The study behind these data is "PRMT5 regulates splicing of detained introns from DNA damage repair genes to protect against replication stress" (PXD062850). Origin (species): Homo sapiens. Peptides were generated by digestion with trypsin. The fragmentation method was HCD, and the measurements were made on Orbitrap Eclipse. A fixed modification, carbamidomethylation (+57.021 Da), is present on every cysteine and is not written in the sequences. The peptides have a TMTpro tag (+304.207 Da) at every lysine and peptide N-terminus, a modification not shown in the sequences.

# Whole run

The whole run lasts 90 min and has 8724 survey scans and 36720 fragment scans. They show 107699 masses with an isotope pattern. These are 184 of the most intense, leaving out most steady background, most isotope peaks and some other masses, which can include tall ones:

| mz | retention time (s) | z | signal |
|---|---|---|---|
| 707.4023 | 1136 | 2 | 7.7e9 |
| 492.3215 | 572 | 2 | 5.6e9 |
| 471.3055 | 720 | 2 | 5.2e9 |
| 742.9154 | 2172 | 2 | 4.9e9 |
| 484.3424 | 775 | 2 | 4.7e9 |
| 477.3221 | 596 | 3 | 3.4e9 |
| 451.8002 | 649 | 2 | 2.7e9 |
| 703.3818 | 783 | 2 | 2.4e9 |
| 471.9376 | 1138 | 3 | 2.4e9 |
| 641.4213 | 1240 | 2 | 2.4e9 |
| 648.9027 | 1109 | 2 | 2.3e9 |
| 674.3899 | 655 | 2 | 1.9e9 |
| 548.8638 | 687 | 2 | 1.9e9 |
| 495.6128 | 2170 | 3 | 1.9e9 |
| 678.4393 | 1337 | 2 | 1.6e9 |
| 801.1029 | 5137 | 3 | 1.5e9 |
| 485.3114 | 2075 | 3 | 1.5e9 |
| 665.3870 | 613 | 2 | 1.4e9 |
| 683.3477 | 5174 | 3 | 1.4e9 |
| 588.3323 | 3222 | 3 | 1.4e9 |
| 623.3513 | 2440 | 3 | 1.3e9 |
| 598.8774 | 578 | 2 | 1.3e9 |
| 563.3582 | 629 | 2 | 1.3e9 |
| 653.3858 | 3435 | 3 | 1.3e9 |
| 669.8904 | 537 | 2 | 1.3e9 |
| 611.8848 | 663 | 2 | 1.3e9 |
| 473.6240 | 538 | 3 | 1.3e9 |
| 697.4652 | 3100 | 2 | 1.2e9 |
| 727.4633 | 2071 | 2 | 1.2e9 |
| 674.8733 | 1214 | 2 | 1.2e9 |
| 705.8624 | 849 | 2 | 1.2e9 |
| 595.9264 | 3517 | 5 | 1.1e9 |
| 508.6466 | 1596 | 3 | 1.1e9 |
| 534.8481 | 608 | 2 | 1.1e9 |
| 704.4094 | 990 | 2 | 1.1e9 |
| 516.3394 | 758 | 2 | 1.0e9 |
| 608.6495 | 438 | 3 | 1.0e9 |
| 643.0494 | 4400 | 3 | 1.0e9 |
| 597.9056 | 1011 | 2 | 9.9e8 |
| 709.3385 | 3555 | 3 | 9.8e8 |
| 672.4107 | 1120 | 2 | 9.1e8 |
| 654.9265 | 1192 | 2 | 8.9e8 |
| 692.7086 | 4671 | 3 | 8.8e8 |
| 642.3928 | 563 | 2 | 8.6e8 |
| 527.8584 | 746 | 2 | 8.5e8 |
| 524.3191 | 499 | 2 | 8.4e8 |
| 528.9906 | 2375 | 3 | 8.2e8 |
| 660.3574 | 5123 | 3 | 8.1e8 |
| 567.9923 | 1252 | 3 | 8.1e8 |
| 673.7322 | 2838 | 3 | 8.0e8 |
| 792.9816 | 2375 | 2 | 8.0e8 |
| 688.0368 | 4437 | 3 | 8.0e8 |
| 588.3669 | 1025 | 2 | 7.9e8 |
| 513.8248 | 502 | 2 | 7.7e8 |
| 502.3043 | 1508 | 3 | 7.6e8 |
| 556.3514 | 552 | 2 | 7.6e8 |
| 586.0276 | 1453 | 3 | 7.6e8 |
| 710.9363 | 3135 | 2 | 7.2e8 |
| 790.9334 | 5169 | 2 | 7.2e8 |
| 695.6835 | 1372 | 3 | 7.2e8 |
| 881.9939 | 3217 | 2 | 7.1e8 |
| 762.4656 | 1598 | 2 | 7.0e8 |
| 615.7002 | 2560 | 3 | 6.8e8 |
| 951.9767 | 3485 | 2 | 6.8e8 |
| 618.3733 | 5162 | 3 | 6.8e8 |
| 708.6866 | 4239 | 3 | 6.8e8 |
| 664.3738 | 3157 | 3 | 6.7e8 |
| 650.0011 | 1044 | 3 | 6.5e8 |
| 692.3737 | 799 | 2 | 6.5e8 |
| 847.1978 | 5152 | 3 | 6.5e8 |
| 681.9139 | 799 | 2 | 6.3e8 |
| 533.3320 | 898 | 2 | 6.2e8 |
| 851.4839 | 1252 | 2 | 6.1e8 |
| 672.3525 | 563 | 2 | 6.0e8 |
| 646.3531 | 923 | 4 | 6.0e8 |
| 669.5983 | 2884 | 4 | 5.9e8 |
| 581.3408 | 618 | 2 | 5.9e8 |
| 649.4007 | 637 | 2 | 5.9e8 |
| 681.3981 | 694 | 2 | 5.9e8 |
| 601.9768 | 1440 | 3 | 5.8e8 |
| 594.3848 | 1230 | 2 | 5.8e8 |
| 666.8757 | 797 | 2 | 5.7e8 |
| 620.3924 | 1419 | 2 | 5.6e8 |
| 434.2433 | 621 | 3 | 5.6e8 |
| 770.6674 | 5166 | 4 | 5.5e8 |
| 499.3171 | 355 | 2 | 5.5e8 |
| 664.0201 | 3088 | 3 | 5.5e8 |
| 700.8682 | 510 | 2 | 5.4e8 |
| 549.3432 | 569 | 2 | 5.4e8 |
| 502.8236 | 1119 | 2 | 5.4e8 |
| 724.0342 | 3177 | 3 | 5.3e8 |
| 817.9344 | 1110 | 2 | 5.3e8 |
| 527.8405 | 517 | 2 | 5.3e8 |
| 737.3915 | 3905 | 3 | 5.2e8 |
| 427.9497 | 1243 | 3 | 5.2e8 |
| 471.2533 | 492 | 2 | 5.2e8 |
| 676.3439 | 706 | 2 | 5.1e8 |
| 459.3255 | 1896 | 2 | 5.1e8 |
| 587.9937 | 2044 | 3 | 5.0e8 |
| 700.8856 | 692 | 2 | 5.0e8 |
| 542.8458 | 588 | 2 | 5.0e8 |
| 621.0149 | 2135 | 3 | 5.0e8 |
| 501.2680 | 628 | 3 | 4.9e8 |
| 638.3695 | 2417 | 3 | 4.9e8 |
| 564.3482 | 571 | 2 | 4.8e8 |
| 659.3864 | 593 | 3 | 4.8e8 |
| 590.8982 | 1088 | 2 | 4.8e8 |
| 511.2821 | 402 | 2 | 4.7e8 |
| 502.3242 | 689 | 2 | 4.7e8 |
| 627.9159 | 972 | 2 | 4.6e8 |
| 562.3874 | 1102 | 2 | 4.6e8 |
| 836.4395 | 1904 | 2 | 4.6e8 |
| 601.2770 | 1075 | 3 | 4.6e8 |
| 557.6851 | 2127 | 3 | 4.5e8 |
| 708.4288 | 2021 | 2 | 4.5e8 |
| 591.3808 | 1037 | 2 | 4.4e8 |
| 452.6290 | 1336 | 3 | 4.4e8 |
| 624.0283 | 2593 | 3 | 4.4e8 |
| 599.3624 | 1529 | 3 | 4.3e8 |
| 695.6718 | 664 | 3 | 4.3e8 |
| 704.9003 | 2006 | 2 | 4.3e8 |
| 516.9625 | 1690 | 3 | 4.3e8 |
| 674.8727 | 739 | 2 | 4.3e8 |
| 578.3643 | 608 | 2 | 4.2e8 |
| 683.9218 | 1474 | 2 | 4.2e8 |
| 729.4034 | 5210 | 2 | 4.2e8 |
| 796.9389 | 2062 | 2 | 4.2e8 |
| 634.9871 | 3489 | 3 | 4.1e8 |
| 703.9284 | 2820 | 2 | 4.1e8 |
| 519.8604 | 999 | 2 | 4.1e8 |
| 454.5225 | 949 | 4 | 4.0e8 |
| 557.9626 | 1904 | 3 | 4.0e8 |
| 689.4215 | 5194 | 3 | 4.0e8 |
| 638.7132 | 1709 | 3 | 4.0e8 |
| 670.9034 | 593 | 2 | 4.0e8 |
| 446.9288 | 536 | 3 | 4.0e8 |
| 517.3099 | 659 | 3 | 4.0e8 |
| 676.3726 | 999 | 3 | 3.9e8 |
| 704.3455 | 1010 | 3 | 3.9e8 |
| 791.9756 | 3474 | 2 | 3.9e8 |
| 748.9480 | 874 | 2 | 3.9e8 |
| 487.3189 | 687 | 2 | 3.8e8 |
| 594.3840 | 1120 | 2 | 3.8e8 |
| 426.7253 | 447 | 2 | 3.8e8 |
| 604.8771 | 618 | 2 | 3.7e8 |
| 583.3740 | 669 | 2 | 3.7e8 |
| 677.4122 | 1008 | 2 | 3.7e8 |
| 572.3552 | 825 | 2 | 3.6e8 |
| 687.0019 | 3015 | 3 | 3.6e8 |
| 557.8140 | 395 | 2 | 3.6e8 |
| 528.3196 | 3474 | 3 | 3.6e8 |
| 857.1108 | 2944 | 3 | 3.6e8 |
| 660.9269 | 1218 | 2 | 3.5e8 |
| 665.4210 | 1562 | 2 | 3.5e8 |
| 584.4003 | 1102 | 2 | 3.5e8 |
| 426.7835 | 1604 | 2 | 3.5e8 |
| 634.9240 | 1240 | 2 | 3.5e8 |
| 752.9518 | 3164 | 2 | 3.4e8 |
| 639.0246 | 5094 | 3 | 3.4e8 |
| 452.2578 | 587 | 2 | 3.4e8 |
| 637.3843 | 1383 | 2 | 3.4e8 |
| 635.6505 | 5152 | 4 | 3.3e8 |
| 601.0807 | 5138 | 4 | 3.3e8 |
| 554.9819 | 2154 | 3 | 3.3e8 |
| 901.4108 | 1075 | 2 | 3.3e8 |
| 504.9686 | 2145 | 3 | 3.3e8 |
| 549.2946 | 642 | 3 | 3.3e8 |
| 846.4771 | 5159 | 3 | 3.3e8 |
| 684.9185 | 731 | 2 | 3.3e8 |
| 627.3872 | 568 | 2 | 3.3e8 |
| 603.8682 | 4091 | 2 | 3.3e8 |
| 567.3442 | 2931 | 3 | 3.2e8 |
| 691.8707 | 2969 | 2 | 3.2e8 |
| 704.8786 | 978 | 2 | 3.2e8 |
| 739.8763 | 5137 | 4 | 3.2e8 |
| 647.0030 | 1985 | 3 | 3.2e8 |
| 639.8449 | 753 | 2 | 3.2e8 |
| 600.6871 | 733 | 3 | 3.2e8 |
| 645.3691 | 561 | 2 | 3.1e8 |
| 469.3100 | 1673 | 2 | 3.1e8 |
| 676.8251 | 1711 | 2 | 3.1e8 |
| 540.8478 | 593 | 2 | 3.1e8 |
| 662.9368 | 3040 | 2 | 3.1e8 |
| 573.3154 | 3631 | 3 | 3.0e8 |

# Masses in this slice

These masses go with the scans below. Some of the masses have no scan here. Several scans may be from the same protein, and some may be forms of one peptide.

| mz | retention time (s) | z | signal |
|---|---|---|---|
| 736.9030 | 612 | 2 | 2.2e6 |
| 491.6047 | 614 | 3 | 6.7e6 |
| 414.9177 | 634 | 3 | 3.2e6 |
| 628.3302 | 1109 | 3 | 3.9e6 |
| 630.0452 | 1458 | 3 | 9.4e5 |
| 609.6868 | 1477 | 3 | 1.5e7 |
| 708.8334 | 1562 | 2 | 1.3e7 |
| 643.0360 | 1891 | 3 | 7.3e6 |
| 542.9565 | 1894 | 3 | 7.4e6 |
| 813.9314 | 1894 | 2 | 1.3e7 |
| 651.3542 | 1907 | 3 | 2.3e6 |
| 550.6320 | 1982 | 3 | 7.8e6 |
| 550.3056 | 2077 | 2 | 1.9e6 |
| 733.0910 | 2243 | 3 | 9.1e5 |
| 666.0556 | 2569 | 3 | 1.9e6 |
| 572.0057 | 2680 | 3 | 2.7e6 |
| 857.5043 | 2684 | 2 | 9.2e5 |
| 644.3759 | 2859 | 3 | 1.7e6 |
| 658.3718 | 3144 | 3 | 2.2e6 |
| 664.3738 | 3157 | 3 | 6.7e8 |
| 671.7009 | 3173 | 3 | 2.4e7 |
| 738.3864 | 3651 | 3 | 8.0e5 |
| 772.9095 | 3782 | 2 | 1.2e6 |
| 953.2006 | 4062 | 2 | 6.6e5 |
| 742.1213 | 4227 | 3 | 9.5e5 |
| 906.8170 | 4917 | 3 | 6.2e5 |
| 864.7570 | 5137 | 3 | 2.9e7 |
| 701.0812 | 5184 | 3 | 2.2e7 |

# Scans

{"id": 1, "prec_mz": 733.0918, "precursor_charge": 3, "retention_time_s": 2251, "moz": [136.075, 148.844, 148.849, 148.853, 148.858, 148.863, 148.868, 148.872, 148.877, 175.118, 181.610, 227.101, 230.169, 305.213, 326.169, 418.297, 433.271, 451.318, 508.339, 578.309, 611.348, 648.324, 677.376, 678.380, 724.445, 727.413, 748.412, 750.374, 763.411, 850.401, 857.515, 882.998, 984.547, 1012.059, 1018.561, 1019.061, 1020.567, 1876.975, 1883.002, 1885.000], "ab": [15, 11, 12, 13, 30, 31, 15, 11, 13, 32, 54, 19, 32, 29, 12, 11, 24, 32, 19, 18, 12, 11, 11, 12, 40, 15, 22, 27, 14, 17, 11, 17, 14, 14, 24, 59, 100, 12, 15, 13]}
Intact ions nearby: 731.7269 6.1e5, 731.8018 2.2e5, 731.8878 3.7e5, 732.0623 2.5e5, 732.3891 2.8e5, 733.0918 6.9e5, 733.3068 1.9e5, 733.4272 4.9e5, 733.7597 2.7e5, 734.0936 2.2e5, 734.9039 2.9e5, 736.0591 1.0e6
Matches:
* QMADTGKLNTLLQR [probable]
Protein: Heterogeneous nuclear ribonucleoprotein U (HNRNPU, Q00839)
Peaks accounted for: 175.118 is y1+, 857.515 is y7+, 724.445 is y10++, 882.998 is y13++, 433.271 is b1+, 750.374 is b4+, 727.413 is b8++, 305.213 is cleaved tag

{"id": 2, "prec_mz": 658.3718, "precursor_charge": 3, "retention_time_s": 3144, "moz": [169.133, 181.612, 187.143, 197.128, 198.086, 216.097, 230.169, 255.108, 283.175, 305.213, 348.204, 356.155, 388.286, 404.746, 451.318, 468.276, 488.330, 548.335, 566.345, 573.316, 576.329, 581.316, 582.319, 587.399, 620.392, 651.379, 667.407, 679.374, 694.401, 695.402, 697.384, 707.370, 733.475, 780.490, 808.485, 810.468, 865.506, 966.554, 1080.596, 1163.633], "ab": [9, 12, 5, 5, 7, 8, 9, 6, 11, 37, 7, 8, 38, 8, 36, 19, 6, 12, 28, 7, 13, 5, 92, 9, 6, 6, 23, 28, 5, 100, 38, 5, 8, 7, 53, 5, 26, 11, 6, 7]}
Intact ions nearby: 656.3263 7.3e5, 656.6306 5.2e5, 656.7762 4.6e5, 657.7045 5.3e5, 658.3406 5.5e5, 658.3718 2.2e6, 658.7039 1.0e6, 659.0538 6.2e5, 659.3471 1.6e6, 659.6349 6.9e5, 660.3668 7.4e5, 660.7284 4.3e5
Matches:
* YNILGTNT[Dehydrated]IMDK [probable]
Protein: Heterogeneous nuclear ribonucleoprotein U (HNRNPU, Q00839)
Peaks accounted for: 451.318 is y1+, 566.345 is y2+, 697.384 is y3+, 810.468 is y4+, 468.276 is b1+, 582.319 is b2+, 695.402 is b3+, 808.485 is b4+, 865.506 is b5+, 966.554 is b6+, 1080.596 is b7+, 1163.633 is b8+, 548.335 is y2-H2O+, 679.374 is y3-H2O+, 667.407 is a3+, 780.490 is a4+, 169.133 is int T[Dehydrated]I-CO, 197.128 is int T[Dehydrated]I, 198.086 is int NT[Dehydrated], 216.097 is int TN, 356.155 is int GTNT[Dehydrated], 305.213 is cleaved tag

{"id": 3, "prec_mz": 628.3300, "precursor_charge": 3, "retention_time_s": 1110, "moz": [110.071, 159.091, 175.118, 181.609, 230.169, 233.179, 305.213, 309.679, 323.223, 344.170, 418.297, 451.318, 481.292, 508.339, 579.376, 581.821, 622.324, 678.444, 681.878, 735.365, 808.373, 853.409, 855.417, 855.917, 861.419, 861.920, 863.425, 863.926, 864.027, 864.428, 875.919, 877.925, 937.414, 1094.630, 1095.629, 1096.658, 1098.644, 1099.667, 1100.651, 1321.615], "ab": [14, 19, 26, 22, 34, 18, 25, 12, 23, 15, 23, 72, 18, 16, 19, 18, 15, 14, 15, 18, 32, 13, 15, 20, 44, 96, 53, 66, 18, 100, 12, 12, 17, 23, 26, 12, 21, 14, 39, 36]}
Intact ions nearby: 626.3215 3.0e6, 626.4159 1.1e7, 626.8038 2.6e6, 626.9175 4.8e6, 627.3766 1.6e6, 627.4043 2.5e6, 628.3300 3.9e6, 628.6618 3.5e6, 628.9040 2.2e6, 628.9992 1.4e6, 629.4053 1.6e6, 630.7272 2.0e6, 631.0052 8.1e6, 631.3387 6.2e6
Matches:
* TRPSSLESVTCWR [confident]
Protein: Leucine-rich repeat-containing protein 41 (LRRC41, Q15345)
Peaks accounted for: 175.118 is y1+, 808.373 is y6+, 937.414 is y7+, 1321.615 is y11+, 581.821 is b8++, 681.878 is b10++, 344.170 is y2-NH3+, 622.324 is p-H2O+++, 159.091 is W immonium, 305.213 is cleaved tag

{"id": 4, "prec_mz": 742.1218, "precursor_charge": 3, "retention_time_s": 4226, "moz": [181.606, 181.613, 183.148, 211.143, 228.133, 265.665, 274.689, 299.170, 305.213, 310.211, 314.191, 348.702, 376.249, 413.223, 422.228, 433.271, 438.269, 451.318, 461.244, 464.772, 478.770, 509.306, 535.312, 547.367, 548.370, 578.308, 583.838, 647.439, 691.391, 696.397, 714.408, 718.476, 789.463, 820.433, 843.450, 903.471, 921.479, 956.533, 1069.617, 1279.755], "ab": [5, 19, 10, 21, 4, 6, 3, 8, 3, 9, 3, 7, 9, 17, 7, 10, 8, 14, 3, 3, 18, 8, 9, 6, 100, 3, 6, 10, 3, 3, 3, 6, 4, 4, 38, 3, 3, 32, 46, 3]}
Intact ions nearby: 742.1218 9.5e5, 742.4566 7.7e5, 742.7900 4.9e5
Matches:
* AGPPSEILPLVQAVPK [confident]
Protein: ATP-binding cassette sub-family C member 10 (ABCC10, Q5T3U5)
Peaks accounted for: 451.318 is y1+, 548.370 is y2+, 274.689 is y2++, 647.439 is y3+, 718.476 is y4+, 376.249 is b1+, 433.271 is b2+, 714.408 is b5+, 843.450 is b6+, 956.533 is b7+, 1069.617 is b8+, 1279.755 is b10+, 696.397 is b5-H2O+, 183.148 is int LP-CO, 211.143 is int LP, 228.133 is int VQ, 299.170 is int VQA, 310.211 is int PLV, 438.269 is int PLVQ, 509.306 is int PLVQA, 305.213 is cleaved tag

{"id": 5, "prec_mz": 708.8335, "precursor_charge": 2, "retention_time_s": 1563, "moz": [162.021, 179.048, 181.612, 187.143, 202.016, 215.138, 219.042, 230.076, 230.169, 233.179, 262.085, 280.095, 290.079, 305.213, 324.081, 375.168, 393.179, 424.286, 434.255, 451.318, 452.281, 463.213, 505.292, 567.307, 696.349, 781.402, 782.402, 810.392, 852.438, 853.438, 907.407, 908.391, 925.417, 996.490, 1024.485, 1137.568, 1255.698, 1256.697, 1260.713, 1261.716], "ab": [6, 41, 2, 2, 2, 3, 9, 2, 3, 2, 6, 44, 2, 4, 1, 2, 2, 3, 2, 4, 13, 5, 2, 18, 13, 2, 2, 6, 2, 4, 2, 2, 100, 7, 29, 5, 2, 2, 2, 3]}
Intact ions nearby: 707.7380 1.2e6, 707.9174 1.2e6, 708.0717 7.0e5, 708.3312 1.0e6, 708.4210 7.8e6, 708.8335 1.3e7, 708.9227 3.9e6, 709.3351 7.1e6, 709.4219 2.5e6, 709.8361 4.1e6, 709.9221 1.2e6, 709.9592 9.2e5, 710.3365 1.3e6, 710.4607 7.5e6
Matches:
* FDENDVITC [confident]
Protein: Heterogeneous nuclear ribonucleoprotein U (HNRNPU, Q00839)
Peaks accounted for: 179.048 is y1+, 280.095 is y2+, 393.179 is y3+, 452.281 is b1+, 567.307 is b2+, 696.349 is b3+, 810.392 is b4+, 925.417 is b5+, 1024.485 is b6+, 1137.568 is b7+, 262.085 is y2-H2O+, 375.168 is y3-H2O+, 907.407 is b5-H2O+, 908.391 is b5-NH3+, 424.286 is a1+, 782.402 is a4+, 996.490 is a6+, 187.143 is int IT-CO, 215.138 is int IT, 230.076 is int ND, 305.213 is cleaved tag

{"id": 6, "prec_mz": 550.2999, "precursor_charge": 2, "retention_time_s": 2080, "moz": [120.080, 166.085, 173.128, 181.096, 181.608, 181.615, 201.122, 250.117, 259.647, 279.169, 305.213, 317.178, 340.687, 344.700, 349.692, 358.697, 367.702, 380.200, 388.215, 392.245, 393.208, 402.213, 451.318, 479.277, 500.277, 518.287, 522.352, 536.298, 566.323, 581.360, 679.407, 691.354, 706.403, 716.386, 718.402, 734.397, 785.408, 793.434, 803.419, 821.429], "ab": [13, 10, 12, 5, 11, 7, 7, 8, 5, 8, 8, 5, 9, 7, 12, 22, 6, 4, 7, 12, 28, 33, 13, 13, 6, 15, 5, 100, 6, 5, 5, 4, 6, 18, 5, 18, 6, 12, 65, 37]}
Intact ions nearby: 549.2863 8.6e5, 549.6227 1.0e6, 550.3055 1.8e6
Matches:
* SSGPTSLF [confident]
Protein: Heterogeneous nuclear ribonucleoprotein U (HNRNPU, Q00839)
Peaks accounted for: 166.085 is y1+, 279.169 is y2+, 392.245 is b1+, 479.277 is b2+, 536.298 is b3+, 734.397 is b5+, 821.429 is b6+, 518.287 is b3-H2O+, 716.386 is b5-H2O+, 803.419 is b6-H2O+, 706.403 is a5+, 793.434 is a6+, 173.128 is int SL-CO, 201.122 is int SL, 120.080 is F immonium, 305.213 is cleaved tag

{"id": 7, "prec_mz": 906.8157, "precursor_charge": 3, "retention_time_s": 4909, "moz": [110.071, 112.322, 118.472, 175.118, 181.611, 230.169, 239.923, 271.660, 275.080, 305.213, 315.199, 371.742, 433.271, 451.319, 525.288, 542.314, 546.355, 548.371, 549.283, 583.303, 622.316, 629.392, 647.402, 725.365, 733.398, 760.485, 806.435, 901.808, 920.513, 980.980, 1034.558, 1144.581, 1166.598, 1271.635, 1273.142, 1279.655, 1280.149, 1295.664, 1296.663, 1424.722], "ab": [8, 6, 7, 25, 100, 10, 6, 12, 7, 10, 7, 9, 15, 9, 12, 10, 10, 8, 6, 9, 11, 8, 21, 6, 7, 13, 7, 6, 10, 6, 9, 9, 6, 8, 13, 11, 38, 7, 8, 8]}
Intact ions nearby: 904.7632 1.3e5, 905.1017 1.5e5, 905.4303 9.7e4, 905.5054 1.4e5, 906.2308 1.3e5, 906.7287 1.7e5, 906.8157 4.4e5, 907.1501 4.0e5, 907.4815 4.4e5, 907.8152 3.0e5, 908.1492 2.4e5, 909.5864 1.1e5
Matches:
* QLTICNMLQGATELVAEPNRR [probable]
Protein: Leucine-rich repeat-containing protein 41 (LRRC41, Q15345)
Peaks accounted for: 175.118 is y1+, 542.314 is y4+, 271.660 is y4++, 433.271 is b1+, 546.355 is b2+, 647.402 is b3+, 760.485 is b4+, 920.513 is b5+, 1034.558 is b6+, 525.288 is y4-NH3+, 725.365 is y6-NH3+, 1295.664 is y12-NH3+, 629.392 is b3-H2O+, 305.213 is cleaved tag, 1296.663 is y12-NH3+ isotope

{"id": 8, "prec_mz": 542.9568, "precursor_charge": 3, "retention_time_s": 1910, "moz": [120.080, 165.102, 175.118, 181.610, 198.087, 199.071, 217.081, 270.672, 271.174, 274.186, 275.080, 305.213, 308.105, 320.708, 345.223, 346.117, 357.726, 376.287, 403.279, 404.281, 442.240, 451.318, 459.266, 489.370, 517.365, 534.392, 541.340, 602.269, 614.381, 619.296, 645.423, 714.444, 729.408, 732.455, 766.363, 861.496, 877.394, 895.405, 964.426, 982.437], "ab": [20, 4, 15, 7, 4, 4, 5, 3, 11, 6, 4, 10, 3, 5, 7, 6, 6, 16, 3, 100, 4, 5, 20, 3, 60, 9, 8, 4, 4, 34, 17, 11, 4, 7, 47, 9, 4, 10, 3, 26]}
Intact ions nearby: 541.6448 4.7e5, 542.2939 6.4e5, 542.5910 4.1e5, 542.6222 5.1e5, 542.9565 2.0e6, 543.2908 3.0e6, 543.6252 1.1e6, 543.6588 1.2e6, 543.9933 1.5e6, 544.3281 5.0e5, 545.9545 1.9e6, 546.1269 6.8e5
Matches:
* VLQSEFCNAVR [confident]
Protein: Protein lin-7 homolog C (LIN7C, Q9NUP9)
Peaks accounted for: 175.118 is y1+, 274.186 is y2+, 345.223 is y3+, 459.266 is y4+, 619.296 is y5+, 766.363 is y6+, 895.405 is y7+, 982.437 is y8+, 404.281 is b1+, 517.365 is b2+, 645.423 is b3+, 732.455 is b4+, 861.496 is b5+, 442.240 is y4-NH3+, 602.269 is y5-NH3+, 877.394 is y7-H2O+, 964.426 is y8-H2O+, 714.444 is b4-H2O+, 376.287 is a1+, 489.370 is a2+, 199.071 is int SE-H2O, 217.081 is int SE, 275.080 is int CN, 308.105 is int FC, 346.117 is int CNA, 120.080 is F immonium, 305.213 is cleaved tag

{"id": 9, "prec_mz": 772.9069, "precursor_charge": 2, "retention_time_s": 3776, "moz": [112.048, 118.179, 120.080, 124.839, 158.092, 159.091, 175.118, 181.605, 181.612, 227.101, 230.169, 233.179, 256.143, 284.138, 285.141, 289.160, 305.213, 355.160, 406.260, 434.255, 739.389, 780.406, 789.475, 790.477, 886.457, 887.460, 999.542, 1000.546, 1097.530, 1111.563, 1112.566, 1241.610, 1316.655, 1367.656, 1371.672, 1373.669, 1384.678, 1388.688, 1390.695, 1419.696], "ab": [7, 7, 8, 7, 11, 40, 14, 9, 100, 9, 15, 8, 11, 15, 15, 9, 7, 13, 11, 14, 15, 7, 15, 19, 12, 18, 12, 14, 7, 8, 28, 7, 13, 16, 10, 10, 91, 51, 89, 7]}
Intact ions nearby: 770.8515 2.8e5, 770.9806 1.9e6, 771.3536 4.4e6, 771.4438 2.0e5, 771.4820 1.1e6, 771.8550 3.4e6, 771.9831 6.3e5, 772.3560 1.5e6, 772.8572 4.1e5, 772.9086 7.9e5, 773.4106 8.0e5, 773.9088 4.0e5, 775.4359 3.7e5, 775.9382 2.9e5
Matches:
* ESFAFLWAGGR [confident]
Protein: Heterogeneous nuclear ribonucleoprotein U (HNRNPU, Q00839)
Peaks accounted for: 175.118 is y1+, 289.160 is y3+, 1111.563 is y10+, 434.255 is b1+, 739.389 is b4+, 886.457 is b5+, 999.542 is b6+, 158.092 is y1-NH3+, 406.260 is a1+, 120.080 is F immonium, 159.091 is W immonium, 305.213 is cleaved tag, 1000.546 is b6+ isotope

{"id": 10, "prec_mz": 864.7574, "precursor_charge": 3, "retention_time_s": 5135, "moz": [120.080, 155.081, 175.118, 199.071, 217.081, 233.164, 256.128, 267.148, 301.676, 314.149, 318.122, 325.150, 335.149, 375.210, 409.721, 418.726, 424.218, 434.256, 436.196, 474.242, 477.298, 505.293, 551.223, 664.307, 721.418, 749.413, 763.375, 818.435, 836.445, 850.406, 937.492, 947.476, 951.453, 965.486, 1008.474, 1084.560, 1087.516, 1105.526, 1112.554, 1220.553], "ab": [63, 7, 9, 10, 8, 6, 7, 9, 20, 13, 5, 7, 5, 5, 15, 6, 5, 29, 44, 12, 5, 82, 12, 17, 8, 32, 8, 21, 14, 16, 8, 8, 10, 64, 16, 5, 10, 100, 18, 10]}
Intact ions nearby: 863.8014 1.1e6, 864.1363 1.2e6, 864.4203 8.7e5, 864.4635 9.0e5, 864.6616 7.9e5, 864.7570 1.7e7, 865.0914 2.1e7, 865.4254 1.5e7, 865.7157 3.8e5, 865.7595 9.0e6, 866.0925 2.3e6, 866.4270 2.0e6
Matches:
* EAPFSEFFLDPGTSVLDTCR [confident]
Protein: Tyrosine--tRNA ligase, mitochondrial (YARS2, Q9Y2Z4)
Peaks accounted for: 175.118 is y1+, 335.149 is y2+, 436.196 is y3+, 551.223 is y4+, 664.307 is y5+, 763.375 is y6+, 850.406 is y7+, 951.453 is y8+, 1008.474 is y9+, 1105.526 is y10+, 1220.553 is y11+, 434.256 is b1+, 505.293 is b2+, 749.413 is b4+, 836.445 is b5+, 965.486 is b6+, 1112.554 is b7+, 318.122 is y2-NH3+, 1087.516 is y10-H2O+, 818.435 is b5-H2O+, 947.476 is b6-H2O+, 477.298 is a2+, 721.418 is a4+, 937.492 is a6+, 1084.560 is a7+, 155.081 is int PG, 199.071 is int SE-H2O, 217.081 is int SE, 256.128 is int PGT, 120.080 is F immonium

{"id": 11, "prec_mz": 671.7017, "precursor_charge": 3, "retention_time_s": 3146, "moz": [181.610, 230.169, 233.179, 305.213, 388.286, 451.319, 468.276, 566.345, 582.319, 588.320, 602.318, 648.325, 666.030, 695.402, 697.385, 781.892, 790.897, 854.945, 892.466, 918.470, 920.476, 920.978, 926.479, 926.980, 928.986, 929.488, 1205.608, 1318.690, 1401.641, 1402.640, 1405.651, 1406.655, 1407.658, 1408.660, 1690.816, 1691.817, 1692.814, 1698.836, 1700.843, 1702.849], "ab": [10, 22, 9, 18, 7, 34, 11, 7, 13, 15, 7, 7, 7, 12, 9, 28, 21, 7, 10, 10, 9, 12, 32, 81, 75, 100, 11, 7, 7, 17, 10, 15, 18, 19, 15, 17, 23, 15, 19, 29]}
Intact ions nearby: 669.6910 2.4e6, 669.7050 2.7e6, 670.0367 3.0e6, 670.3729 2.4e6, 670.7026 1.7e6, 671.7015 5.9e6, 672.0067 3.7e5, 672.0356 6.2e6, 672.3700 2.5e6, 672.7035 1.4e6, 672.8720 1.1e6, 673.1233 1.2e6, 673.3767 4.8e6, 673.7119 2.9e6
Matches: no confident match

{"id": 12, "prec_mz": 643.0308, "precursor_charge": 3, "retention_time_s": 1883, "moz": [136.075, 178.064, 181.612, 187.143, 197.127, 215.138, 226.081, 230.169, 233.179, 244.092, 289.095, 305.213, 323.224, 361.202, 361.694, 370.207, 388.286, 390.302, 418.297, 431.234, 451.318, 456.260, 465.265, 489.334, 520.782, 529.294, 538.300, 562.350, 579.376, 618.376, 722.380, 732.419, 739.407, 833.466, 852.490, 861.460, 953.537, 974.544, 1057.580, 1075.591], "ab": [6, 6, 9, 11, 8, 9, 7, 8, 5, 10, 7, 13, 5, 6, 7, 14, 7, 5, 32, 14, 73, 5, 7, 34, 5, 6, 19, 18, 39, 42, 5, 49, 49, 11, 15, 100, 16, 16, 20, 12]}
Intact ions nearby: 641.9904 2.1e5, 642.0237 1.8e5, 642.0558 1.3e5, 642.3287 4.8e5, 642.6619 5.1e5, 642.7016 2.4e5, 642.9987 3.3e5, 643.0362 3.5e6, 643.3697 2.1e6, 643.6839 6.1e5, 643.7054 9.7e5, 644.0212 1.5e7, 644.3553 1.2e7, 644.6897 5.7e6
Matches:
* LAENEITLCQK [confident]
Protein: Peptide chain release factor 1-like, mitochondrial (MTRF1L, Q9UGC7)
Peaks accounted for: 451.318 is y1+, 579.376 is y2+, 739.407 is y3+, 370.207 is y3++, 852.490 is y4+, 953.537 is y5+, 418.297 is b1+, 489.334 is b2+, 618.376 is b3+, 732.419 is b4+, 861.460 is b5+, 974.544 is b6+, 1075.591 is b7+, 562.350 is y2-NH3+, 722.380 is y3-NH3+, 361.694 is y3-NH3++, 1057.580 is b7-H2O+, 390.302 is a1+, 833.466 is a5+, 187.143 is int IT-CO, 197.127 is int IT-H2O, 215.138 is int IT, 226.081 is int EN-H2O, 244.092 is int EN, 289.095 is int CQ, 305.213 is cleaved tag

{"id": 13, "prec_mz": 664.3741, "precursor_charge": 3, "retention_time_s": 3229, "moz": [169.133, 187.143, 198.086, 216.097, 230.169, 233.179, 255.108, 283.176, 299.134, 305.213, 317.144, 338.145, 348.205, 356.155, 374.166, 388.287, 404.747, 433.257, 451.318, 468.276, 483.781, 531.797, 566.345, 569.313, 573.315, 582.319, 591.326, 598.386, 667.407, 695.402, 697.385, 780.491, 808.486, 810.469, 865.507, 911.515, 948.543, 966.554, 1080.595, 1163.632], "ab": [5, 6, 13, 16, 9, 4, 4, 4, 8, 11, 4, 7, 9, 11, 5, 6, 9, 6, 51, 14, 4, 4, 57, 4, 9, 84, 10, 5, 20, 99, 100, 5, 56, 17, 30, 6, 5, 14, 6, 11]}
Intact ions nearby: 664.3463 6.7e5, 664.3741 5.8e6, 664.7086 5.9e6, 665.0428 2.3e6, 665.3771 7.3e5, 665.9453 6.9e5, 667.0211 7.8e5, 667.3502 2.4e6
Compared with scan 2, the neutral mass is about 18.01 Da heavier. Recurring here: that scan's b4+, b5+, b6+, b7+, y1+, y2+, y3+ and y4+.
Matches:
* YNILGTNTIMDK [confident]
Protein: Heterogeneous nuclear ribonucleoprotein U (HNRNPU, Q00839)
Peaks accounted for: 451.318 is y1+, 566.345 is y2+, 697.385 is y3+, 810.469 is y4+, 911.515 is y5+, 468.276 is b1+, 582.319 is b2+, 695.402 is b3+, 808.486 is b4+, 865.507 is b5+, 966.554 is b6+, 1080.595 is b7+, 948.543 is b6-H2O+, 1163.632 is b8-H2O+, 667.407 is a3+, 780.491 is a4+, 198.086 is int TN-H2O, 216.097 is int TN, 299.134 is int TNT-H2O, 317.144 is int TNT, 374.166 is int GTNT, 305.213 is cleaved tag

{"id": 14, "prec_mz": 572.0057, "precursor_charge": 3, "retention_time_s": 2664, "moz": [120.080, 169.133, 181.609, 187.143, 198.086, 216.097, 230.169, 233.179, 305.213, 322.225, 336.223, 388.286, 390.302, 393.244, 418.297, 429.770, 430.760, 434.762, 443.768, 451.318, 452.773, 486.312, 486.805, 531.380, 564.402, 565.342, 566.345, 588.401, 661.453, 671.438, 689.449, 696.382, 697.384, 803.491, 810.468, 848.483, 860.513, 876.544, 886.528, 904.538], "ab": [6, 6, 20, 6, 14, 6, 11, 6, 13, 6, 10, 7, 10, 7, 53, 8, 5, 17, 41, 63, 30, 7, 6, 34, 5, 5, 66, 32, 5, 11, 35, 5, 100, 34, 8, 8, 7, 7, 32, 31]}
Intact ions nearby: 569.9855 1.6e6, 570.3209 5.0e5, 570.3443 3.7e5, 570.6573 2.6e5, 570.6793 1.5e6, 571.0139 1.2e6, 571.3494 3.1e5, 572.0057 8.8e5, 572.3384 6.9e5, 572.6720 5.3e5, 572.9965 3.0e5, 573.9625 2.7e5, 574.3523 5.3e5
Compared with scan 13, this peptide measures about 277.11 Da lighter. The peaks in common include scan 13's y1+, y2+, y3+ and y4+. Moved by the same mass: scan 13's b3+ to 418.297 (b1+ here), b4+ to 531.380 (b2+ here), b5+ to 588.401 (b3+ here), b6+ to 689.449 (b4+ here), b7+ to 803.491 (b5+ here).
Matches:
* ILGTNTIMDK [confident]
Protein: Heterogeneous nuclear ribonucleoprotein U (HNRNPU, Q00839)
Peaks accounted for: 451.318 is y1+, 566.345 is y2+, 697.384 is y3+, 810.468 is y4+, 418.297 is b1+, 531.380 is b2+, 588.401 is b3+, 689.449 is b4+, 803.491 is b5+, 904.538 is b6+, 671.438 is b4-H2O+, 886.528 is b6-H2O+, 390.302 is a1+, 661.453 is a4+, 876.544 is a6+, 198.086 is int TN-H2O, 216.097 is int TN, 305.213 is cleaved tag

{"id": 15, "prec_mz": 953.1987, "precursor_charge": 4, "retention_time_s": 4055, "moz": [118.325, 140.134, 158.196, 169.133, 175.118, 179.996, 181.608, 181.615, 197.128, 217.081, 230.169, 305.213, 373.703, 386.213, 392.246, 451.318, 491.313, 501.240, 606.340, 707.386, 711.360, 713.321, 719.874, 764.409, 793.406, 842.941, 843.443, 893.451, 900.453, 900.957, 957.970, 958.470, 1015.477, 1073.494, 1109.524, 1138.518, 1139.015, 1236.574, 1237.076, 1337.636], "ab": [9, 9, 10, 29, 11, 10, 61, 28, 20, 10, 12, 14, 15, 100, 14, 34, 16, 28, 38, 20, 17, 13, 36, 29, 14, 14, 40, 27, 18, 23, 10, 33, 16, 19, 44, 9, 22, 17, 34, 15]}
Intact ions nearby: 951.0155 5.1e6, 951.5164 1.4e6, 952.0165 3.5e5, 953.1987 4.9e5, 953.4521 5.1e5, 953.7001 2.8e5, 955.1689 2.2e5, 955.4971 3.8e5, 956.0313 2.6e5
Matches:
* SVDTGETDIDPVMDDDDVFPPYVLRPDDGGPR picked at isotope +1 [confident]
Protein: Endoribonuclease Dicer (DICER1, Q9UPY3)
Peaks accounted for: 175.118 is y1+, 386.213 is y4+, 501.240 is y5+, 713.321 is y7+, 719.874 is y13++, 793.406 is y14++, 842.941 is y15++, 900.453 is y16++, 957.970 is y17++, 1015.477 is y18++, 1138.518 is y20++, 1236.574 is y22++, 392.246 is b1+, 491.313 is b2+, 606.340 is b3+, 707.386 is b4+, 764.409 is b5+, 893.451 is b6+, 1109.524 is b8+, 1337.636 is b10+, 711.360 is y13-NH3++, 169.133 is int PV-CO, 197.128 is int PV, 217.081 is int DT, 305.213 is cleaved tag, 843.443 is y15++ isotope, 900.957 is y16++ isotope, 958.470 is y17++ isotope, 1139.015 is y20++ isotope, 1237.076 is y22++ isotope

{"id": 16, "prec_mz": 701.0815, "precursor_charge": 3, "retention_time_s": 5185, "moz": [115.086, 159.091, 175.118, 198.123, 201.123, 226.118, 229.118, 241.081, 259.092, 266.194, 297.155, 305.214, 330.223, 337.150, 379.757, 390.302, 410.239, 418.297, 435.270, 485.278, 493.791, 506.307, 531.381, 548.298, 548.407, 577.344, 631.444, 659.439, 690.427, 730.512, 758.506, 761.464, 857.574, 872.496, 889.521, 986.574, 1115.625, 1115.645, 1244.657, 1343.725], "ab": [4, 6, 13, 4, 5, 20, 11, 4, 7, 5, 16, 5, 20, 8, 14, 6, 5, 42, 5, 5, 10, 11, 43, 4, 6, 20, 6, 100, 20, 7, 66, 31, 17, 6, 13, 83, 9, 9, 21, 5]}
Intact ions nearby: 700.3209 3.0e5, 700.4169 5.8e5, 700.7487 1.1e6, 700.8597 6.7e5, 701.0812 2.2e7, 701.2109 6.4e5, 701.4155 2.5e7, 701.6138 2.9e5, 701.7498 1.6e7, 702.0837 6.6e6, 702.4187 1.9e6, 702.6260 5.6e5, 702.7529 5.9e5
Matches:
* LLQVVEEPQALAAFLR [confident]
Protein: Glutamate-rich WD repeat-containing protein 1 (GRWD1, Q9BQ67)
Peaks accounted for: 175.118 is y1+, 435.270 is y3+, 506.307 is y4+, 577.344 is y5+, 690.427 is y6+, 761.464 is y7+, 889.521 is y8+, 986.574 is y9+, 493.791 is y9++, 1115.625 is y10+, 1244.657 is y11+, 1343.725 is y12+, 418.297 is b1+, 531.381 is b2+, 659.439 is b3+, 758.506 is b4+, 857.574 is b5+, 872.496 is y8-NH3+, 485.278 is y9-NH3++, 390.302 is a1+, 631.444 is a3+, 730.512 is a4+, 198.123 is int PQ-CO, 201.123 is int VE-CO, 226.118 is int PQ, 229.118 is int VE, 241.081 is int EE-H2O, 259.092 is int EE, 297.155 is int PQA, 410.239 is int PQAL, 305.214 is cleaved tag

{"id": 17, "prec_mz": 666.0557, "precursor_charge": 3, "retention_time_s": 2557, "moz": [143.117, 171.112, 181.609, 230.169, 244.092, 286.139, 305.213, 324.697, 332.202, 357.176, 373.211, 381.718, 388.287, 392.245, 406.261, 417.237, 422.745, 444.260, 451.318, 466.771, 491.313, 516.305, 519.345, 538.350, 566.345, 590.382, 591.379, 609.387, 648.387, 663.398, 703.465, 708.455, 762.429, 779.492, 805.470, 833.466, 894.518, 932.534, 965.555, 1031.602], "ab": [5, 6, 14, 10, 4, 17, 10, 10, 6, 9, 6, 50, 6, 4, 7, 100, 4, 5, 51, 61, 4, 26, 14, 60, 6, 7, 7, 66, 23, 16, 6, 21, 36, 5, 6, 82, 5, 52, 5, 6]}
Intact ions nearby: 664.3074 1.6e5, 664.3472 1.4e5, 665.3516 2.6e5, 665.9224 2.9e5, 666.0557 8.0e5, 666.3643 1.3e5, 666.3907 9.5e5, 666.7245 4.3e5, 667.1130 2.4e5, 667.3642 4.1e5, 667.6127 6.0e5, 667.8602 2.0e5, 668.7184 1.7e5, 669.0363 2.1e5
Matches:
* TLENAVVADAVASK [confident]
Protein: Diacylglycerol kinase eta (DGKH, Q86XP1)
Peaks accounted for: 451.318 is y1+, 538.350 is y2+, 609.387 is y3+, 708.455 is y4+, 779.492 is y5+, 894.518 is y6+, 965.555 is y7+, 406.261 is b1+, 519.345 is b2+, 648.387 is b3+, 762.429 is b4+, 833.466 is b5+, 932.534 is b6+, 1031.602 is b7+, 591.379 is y3-H2O+, 805.470 is a5+, 143.117 is int AV-CO, 171.112 is int AV, 244.092 is int EN, 286.139 is int VAD, 357.176 is int LEN, 305.213 is cleaved tag

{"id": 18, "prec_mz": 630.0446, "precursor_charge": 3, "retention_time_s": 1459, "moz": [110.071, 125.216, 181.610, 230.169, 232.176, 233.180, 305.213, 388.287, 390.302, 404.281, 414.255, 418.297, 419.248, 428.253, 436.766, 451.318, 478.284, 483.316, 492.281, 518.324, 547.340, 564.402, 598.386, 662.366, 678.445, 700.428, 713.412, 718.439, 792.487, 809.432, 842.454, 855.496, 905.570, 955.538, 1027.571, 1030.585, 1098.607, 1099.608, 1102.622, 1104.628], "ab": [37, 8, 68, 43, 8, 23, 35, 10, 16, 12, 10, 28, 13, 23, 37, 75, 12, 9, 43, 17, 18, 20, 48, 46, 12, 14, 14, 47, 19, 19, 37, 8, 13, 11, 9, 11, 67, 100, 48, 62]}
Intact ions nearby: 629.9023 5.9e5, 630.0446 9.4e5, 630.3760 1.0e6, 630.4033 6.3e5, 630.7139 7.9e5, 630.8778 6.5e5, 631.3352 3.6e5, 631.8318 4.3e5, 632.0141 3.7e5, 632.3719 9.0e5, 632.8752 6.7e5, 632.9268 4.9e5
Matches:
* VNLSHQLNNIK [confident]
Protein: ATPase family AAA domain-containing protein 5 (ATAD5, Q96QE3)
Peaks accounted for: 451.318 is y1+, 564.402 is y2+, 678.445 is y3+, 792.487 is y4+, 905.570 is y5+, 404.281 is b1+, 518.324 is b2+, 718.439 is b4+, 855.496 is b5+, 428.253 is b5++, 492.281 is b6++, 700.428 is b4-H2O+, 419.248 is b5-H2O++, 110.071 is H immonium, 305.213 is cleaved tag

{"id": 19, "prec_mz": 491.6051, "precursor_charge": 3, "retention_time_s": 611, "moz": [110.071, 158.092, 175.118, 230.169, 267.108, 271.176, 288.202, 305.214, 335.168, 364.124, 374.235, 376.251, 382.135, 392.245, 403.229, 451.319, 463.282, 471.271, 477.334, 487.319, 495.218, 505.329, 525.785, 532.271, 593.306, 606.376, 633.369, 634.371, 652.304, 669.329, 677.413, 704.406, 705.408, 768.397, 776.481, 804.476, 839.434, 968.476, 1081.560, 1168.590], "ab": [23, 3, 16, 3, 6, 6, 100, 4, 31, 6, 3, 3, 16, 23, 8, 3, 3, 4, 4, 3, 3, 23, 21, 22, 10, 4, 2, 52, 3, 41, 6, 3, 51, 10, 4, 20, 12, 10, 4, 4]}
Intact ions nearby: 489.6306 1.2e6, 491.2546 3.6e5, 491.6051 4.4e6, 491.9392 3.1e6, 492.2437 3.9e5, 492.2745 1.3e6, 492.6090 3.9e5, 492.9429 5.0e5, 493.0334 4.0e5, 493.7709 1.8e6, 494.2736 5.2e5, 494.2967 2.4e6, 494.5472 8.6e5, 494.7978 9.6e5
Matches:
* SIEAVHEDIR [confident]
Protein: Thymidylate kinase (DTYMK, P23919)
Peaks accounted for: 175.118 is y1+, 288.202 is y2+, 403.229 is y3+, 532.271 is y4+, 669.329 is y5+, 335.168 is y5++, 768.397 is y6+, 839.434 is y7+, 968.476 is y8+, 1081.560 is y9+, 392.245 is b1+, 505.329 is b2+, 634.371 is b3+, 705.408 is b4+, 804.476 is b5+, 471.271 is b6++, 593.306 is b8++, 158.092 is y1-NH3+, 271.176 is y2-NH3+, 652.304 is y5-NH3+, 487.319 is b2-H2O+, 477.334 is a2+, 606.376 is a3+, 677.413 is a4+, 776.481 is a5+, 267.108 is int HE, 364.124 is int HED-H2O, 382.135 is int HED, 495.218 is int HEDI, 110.071 is H immonium, 305.214 is cleaved tag

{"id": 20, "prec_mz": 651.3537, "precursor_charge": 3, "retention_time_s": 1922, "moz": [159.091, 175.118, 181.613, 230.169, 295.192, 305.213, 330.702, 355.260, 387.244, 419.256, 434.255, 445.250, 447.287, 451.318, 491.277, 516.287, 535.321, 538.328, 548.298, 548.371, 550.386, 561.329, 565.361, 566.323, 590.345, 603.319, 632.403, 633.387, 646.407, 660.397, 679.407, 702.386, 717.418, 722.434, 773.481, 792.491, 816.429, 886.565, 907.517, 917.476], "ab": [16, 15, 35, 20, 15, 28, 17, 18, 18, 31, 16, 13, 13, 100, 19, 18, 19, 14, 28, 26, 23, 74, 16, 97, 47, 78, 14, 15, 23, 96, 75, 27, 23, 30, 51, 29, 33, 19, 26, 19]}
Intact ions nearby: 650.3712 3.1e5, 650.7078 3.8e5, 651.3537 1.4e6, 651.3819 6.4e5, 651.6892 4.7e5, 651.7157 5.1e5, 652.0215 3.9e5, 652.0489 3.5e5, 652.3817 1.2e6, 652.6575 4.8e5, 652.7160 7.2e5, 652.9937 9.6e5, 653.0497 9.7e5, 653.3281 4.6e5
Matches:
* NFILDQTNVSAAAQR [confident]
Protein: Heterogeneous nuclear ribonucleoprotein U (HNRNPU, Q00839)
Peaks accounted for: 175.118 is y1+, 445.250 is y4+, 516.287 is y5+, 603.319 is y6+, 702.386 is y7+, 816.429 is y8+, 917.476 is y9+, 419.256 is b1+, 566.323 is b2+, 679.407 is b3+, 792.491 is b4+, 907.517 is b5+, 538.328 is a2+, 305.213 is cleaved tag

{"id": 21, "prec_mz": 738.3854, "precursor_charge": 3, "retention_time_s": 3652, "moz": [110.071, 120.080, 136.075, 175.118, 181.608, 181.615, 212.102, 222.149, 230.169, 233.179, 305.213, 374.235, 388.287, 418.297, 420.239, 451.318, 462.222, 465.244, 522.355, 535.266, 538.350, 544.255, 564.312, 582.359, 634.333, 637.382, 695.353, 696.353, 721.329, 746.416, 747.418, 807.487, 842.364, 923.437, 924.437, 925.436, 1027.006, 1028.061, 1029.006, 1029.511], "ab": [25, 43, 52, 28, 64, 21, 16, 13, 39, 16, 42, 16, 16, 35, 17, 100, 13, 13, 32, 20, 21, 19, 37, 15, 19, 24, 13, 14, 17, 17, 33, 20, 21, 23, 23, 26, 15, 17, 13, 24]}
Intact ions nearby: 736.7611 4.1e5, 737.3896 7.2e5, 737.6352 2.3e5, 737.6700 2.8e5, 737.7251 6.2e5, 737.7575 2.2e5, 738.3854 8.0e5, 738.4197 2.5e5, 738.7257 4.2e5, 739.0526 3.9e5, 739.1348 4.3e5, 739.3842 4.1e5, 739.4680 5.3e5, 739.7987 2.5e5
Matches:
* CVMNN[Deamidated]YFGIGLDAK picked at isotope +2 [possible]
* CVMN[Deamidated]NYFGIGLDAK picked at isotope +2 [unlikely]
* CVMNNYFGIGLDAK picked at isotope +3 [unlikely]
A deamidated peptide is hard to tell from a heavier isotope of the unmodified one.
Protein: Diacylglycerol kinase eta (DGKH, Q86XP1) (or a close relative)
Peaks accounted for (first sequence): 451.318 is y1+, 522.355 is y2+, 637.382 is y3+, 807.487 is y5+, 465.244 is b1+, 564.312 is b2+, 695.353 is b3+, 120.080 is F immonium, 136.075 is Y immonium, 305.213 is cleaved tag, 696.353 is b3+ isotope

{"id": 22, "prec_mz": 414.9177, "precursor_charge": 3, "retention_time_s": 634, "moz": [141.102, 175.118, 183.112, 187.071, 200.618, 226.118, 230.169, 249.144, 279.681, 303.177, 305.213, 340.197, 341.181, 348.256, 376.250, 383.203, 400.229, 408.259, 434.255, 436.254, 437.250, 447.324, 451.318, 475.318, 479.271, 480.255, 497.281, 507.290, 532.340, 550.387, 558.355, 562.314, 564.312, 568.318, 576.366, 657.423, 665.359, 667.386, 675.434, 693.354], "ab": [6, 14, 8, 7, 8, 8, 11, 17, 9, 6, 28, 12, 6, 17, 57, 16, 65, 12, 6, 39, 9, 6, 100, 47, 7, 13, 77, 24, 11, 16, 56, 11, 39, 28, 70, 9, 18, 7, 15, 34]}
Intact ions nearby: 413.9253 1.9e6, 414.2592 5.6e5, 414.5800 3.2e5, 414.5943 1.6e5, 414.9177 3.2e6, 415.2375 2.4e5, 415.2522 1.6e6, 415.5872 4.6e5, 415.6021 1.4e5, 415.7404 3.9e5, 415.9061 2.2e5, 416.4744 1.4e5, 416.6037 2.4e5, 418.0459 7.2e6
Matches:
* AVTVAPPGAR [probable]
Protein: Heterogeneous nuclear ribonucleoprotein U (HNRNPU, Q00839)
Peaks accounted for: 175.118 is y1+, 303.177 is y3+, 400.229 is y4+, 200.618 is y4++, 497.281 is y5+, 249.144 is y5++, 568.318 is y6+, 667.386 is y7+, 434.255 is y9++, 376.250 is b1+, 475.318 is b2+, 576.366 is b3+, 675.434 is b4+, 383.203 is y4-NH3+, 480.255 is y5-NH3+, 558.355 is b3-H2O+, 657.423 is b4-H2O+, 348.256 is a1+, 447.324 is a2+, 226.118 is int PGA, 305.213 is cleaved tag

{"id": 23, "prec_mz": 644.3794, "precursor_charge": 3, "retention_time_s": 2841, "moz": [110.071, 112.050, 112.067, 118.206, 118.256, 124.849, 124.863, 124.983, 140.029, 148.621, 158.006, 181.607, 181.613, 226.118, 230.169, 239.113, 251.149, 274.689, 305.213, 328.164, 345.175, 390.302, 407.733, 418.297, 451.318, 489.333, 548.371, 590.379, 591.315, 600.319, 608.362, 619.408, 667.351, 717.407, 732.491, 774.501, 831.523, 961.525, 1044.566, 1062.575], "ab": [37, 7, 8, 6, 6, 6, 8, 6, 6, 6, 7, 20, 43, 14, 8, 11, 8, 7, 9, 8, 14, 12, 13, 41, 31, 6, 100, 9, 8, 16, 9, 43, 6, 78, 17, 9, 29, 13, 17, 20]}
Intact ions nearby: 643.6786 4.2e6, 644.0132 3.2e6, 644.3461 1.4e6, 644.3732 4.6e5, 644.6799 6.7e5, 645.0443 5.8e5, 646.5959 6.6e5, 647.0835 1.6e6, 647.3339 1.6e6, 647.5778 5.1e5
Matches:
* LPSDPFTHLAPK [confident]
Protein: Endoribonuclease Dicer (DICER1, Q9UPY3)
Peaks accounted for: 451.318 is y1+, 548.371 is y2+, 274.689 is y2++, 619.408 is y3+, 732.491 is y4+, 418.297 is b1+, 717.407 is b4+, 961.525 is b6+, 1062.575 is b7+, 600.319 is b8++, 1044.566 is b7-H2O+, 591.315 is b8-H2O++, 390.302 is a1+, 239.113 is int TH, 251.149 is int HL, 667.351 is int PFTHLA, 110.071 is H immonium, 305.213 is cleaved tag

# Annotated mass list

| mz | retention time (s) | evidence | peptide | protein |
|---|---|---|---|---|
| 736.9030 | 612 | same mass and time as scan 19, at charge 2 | SIEAVHEDIR | DTYMK |
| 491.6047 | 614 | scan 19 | SIEAVHEDIR | DTYMK |
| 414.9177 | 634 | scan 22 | AVTVAPPGAR | HNRNPU |
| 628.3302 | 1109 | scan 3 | TRPSSLESVTCWR | LRRC41 |
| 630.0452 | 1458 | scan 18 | VNLSHQLNNIK | ATAD5 |
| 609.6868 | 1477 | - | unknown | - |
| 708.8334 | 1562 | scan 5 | FDENDVITC | HNRNPU |
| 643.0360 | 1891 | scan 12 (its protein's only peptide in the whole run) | LAENEITLCQK | MTRF1L (rests on one peptide) |
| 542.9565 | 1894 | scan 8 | VLQSEFCNAVR | LIN7C |
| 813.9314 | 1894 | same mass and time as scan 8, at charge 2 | VLQSEFCNAVR | LIN7C |
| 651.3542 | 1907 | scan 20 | NFILDQTNVSAAAQR | HNRNPU |
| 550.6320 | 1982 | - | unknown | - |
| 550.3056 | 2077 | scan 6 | SSGPTSLF | HNRNPU |
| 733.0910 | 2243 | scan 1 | QMADTGKLNTLLQR | HNRNPU |
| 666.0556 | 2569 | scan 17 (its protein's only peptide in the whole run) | TLENAVVADAVASK | DGKH (rests on one peptide) |
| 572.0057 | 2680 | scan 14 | ILGTNTIMDK | HNRNPU |
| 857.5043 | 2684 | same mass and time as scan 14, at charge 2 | ILGTNTIMDK | HNRNPU |
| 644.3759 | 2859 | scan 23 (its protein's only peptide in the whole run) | LPSDPFTHLAPK | DICER1 (rests on one peptide) |
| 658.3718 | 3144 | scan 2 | YNILGTNT[Dehydrated]IMDK | HNRNPU |
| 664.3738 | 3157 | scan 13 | YNILGTNTIMDK | HNRNPU |
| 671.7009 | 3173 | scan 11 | unknown | - |
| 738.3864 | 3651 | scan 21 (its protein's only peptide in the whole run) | CVMNN[Deamidated]YFGIGLDAK picked at isotope +2 (uncertain) | DGKH (or a close relative) (rests on one peptide) |
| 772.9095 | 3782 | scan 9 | ESFAFLWAGGR | HNRNPU |
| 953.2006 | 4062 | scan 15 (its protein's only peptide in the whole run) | SVDTGETDIDPVMDDDDVFPPYVLRPDDGGPR picked at isotope +1 | DICER1 (rests on one peptide) |
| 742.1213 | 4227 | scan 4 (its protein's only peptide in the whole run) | AGPPSEILPLVQAVPK | ABCC10 (rests on one peptide) |
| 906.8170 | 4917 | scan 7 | QLTICNMLQGATELVAEPNRR | LRRC41 |
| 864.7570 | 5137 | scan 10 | EAPFSEFFLDPGTSVLDTCR | YARS2 |
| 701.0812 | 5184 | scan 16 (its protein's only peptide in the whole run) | LLQVVEEPQALAAFLR | GRWD1 (rests on one peptide) |

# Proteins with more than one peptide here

- Scans 1, 2, 5, 6, 9, 13, 14, 20 and 22: 8 peptides of Heterogeneous nuclear ribonucleoprotein U (HNRNPU, Q00839). These scans cover residues 187-204, 314-324, 400-408, 525-536, 545-558 and 576-590 of its 825 residues.
- Scans 3 and 7: 2 peptides of Leucine-rich repeat-containing protein 41 (LRRC41, Q15345). These scans cover residues 113-125 and 166-186 of its 812 residues.
- Scans 15 and 23: 2 peptides of Endoribonuclease Dicer (DICER1, Q9UPY3). These scans cover residues 593-624 and 641-652 of its 1922 residues.
- Scans 17 and 21: 2 peptides of Diacylglycerol kinase eta (DGKH, Q86XP1). These scans cover residues 533-546 and 769-782 of its 1220 residues. 1 of the peptides could also come from a close relative.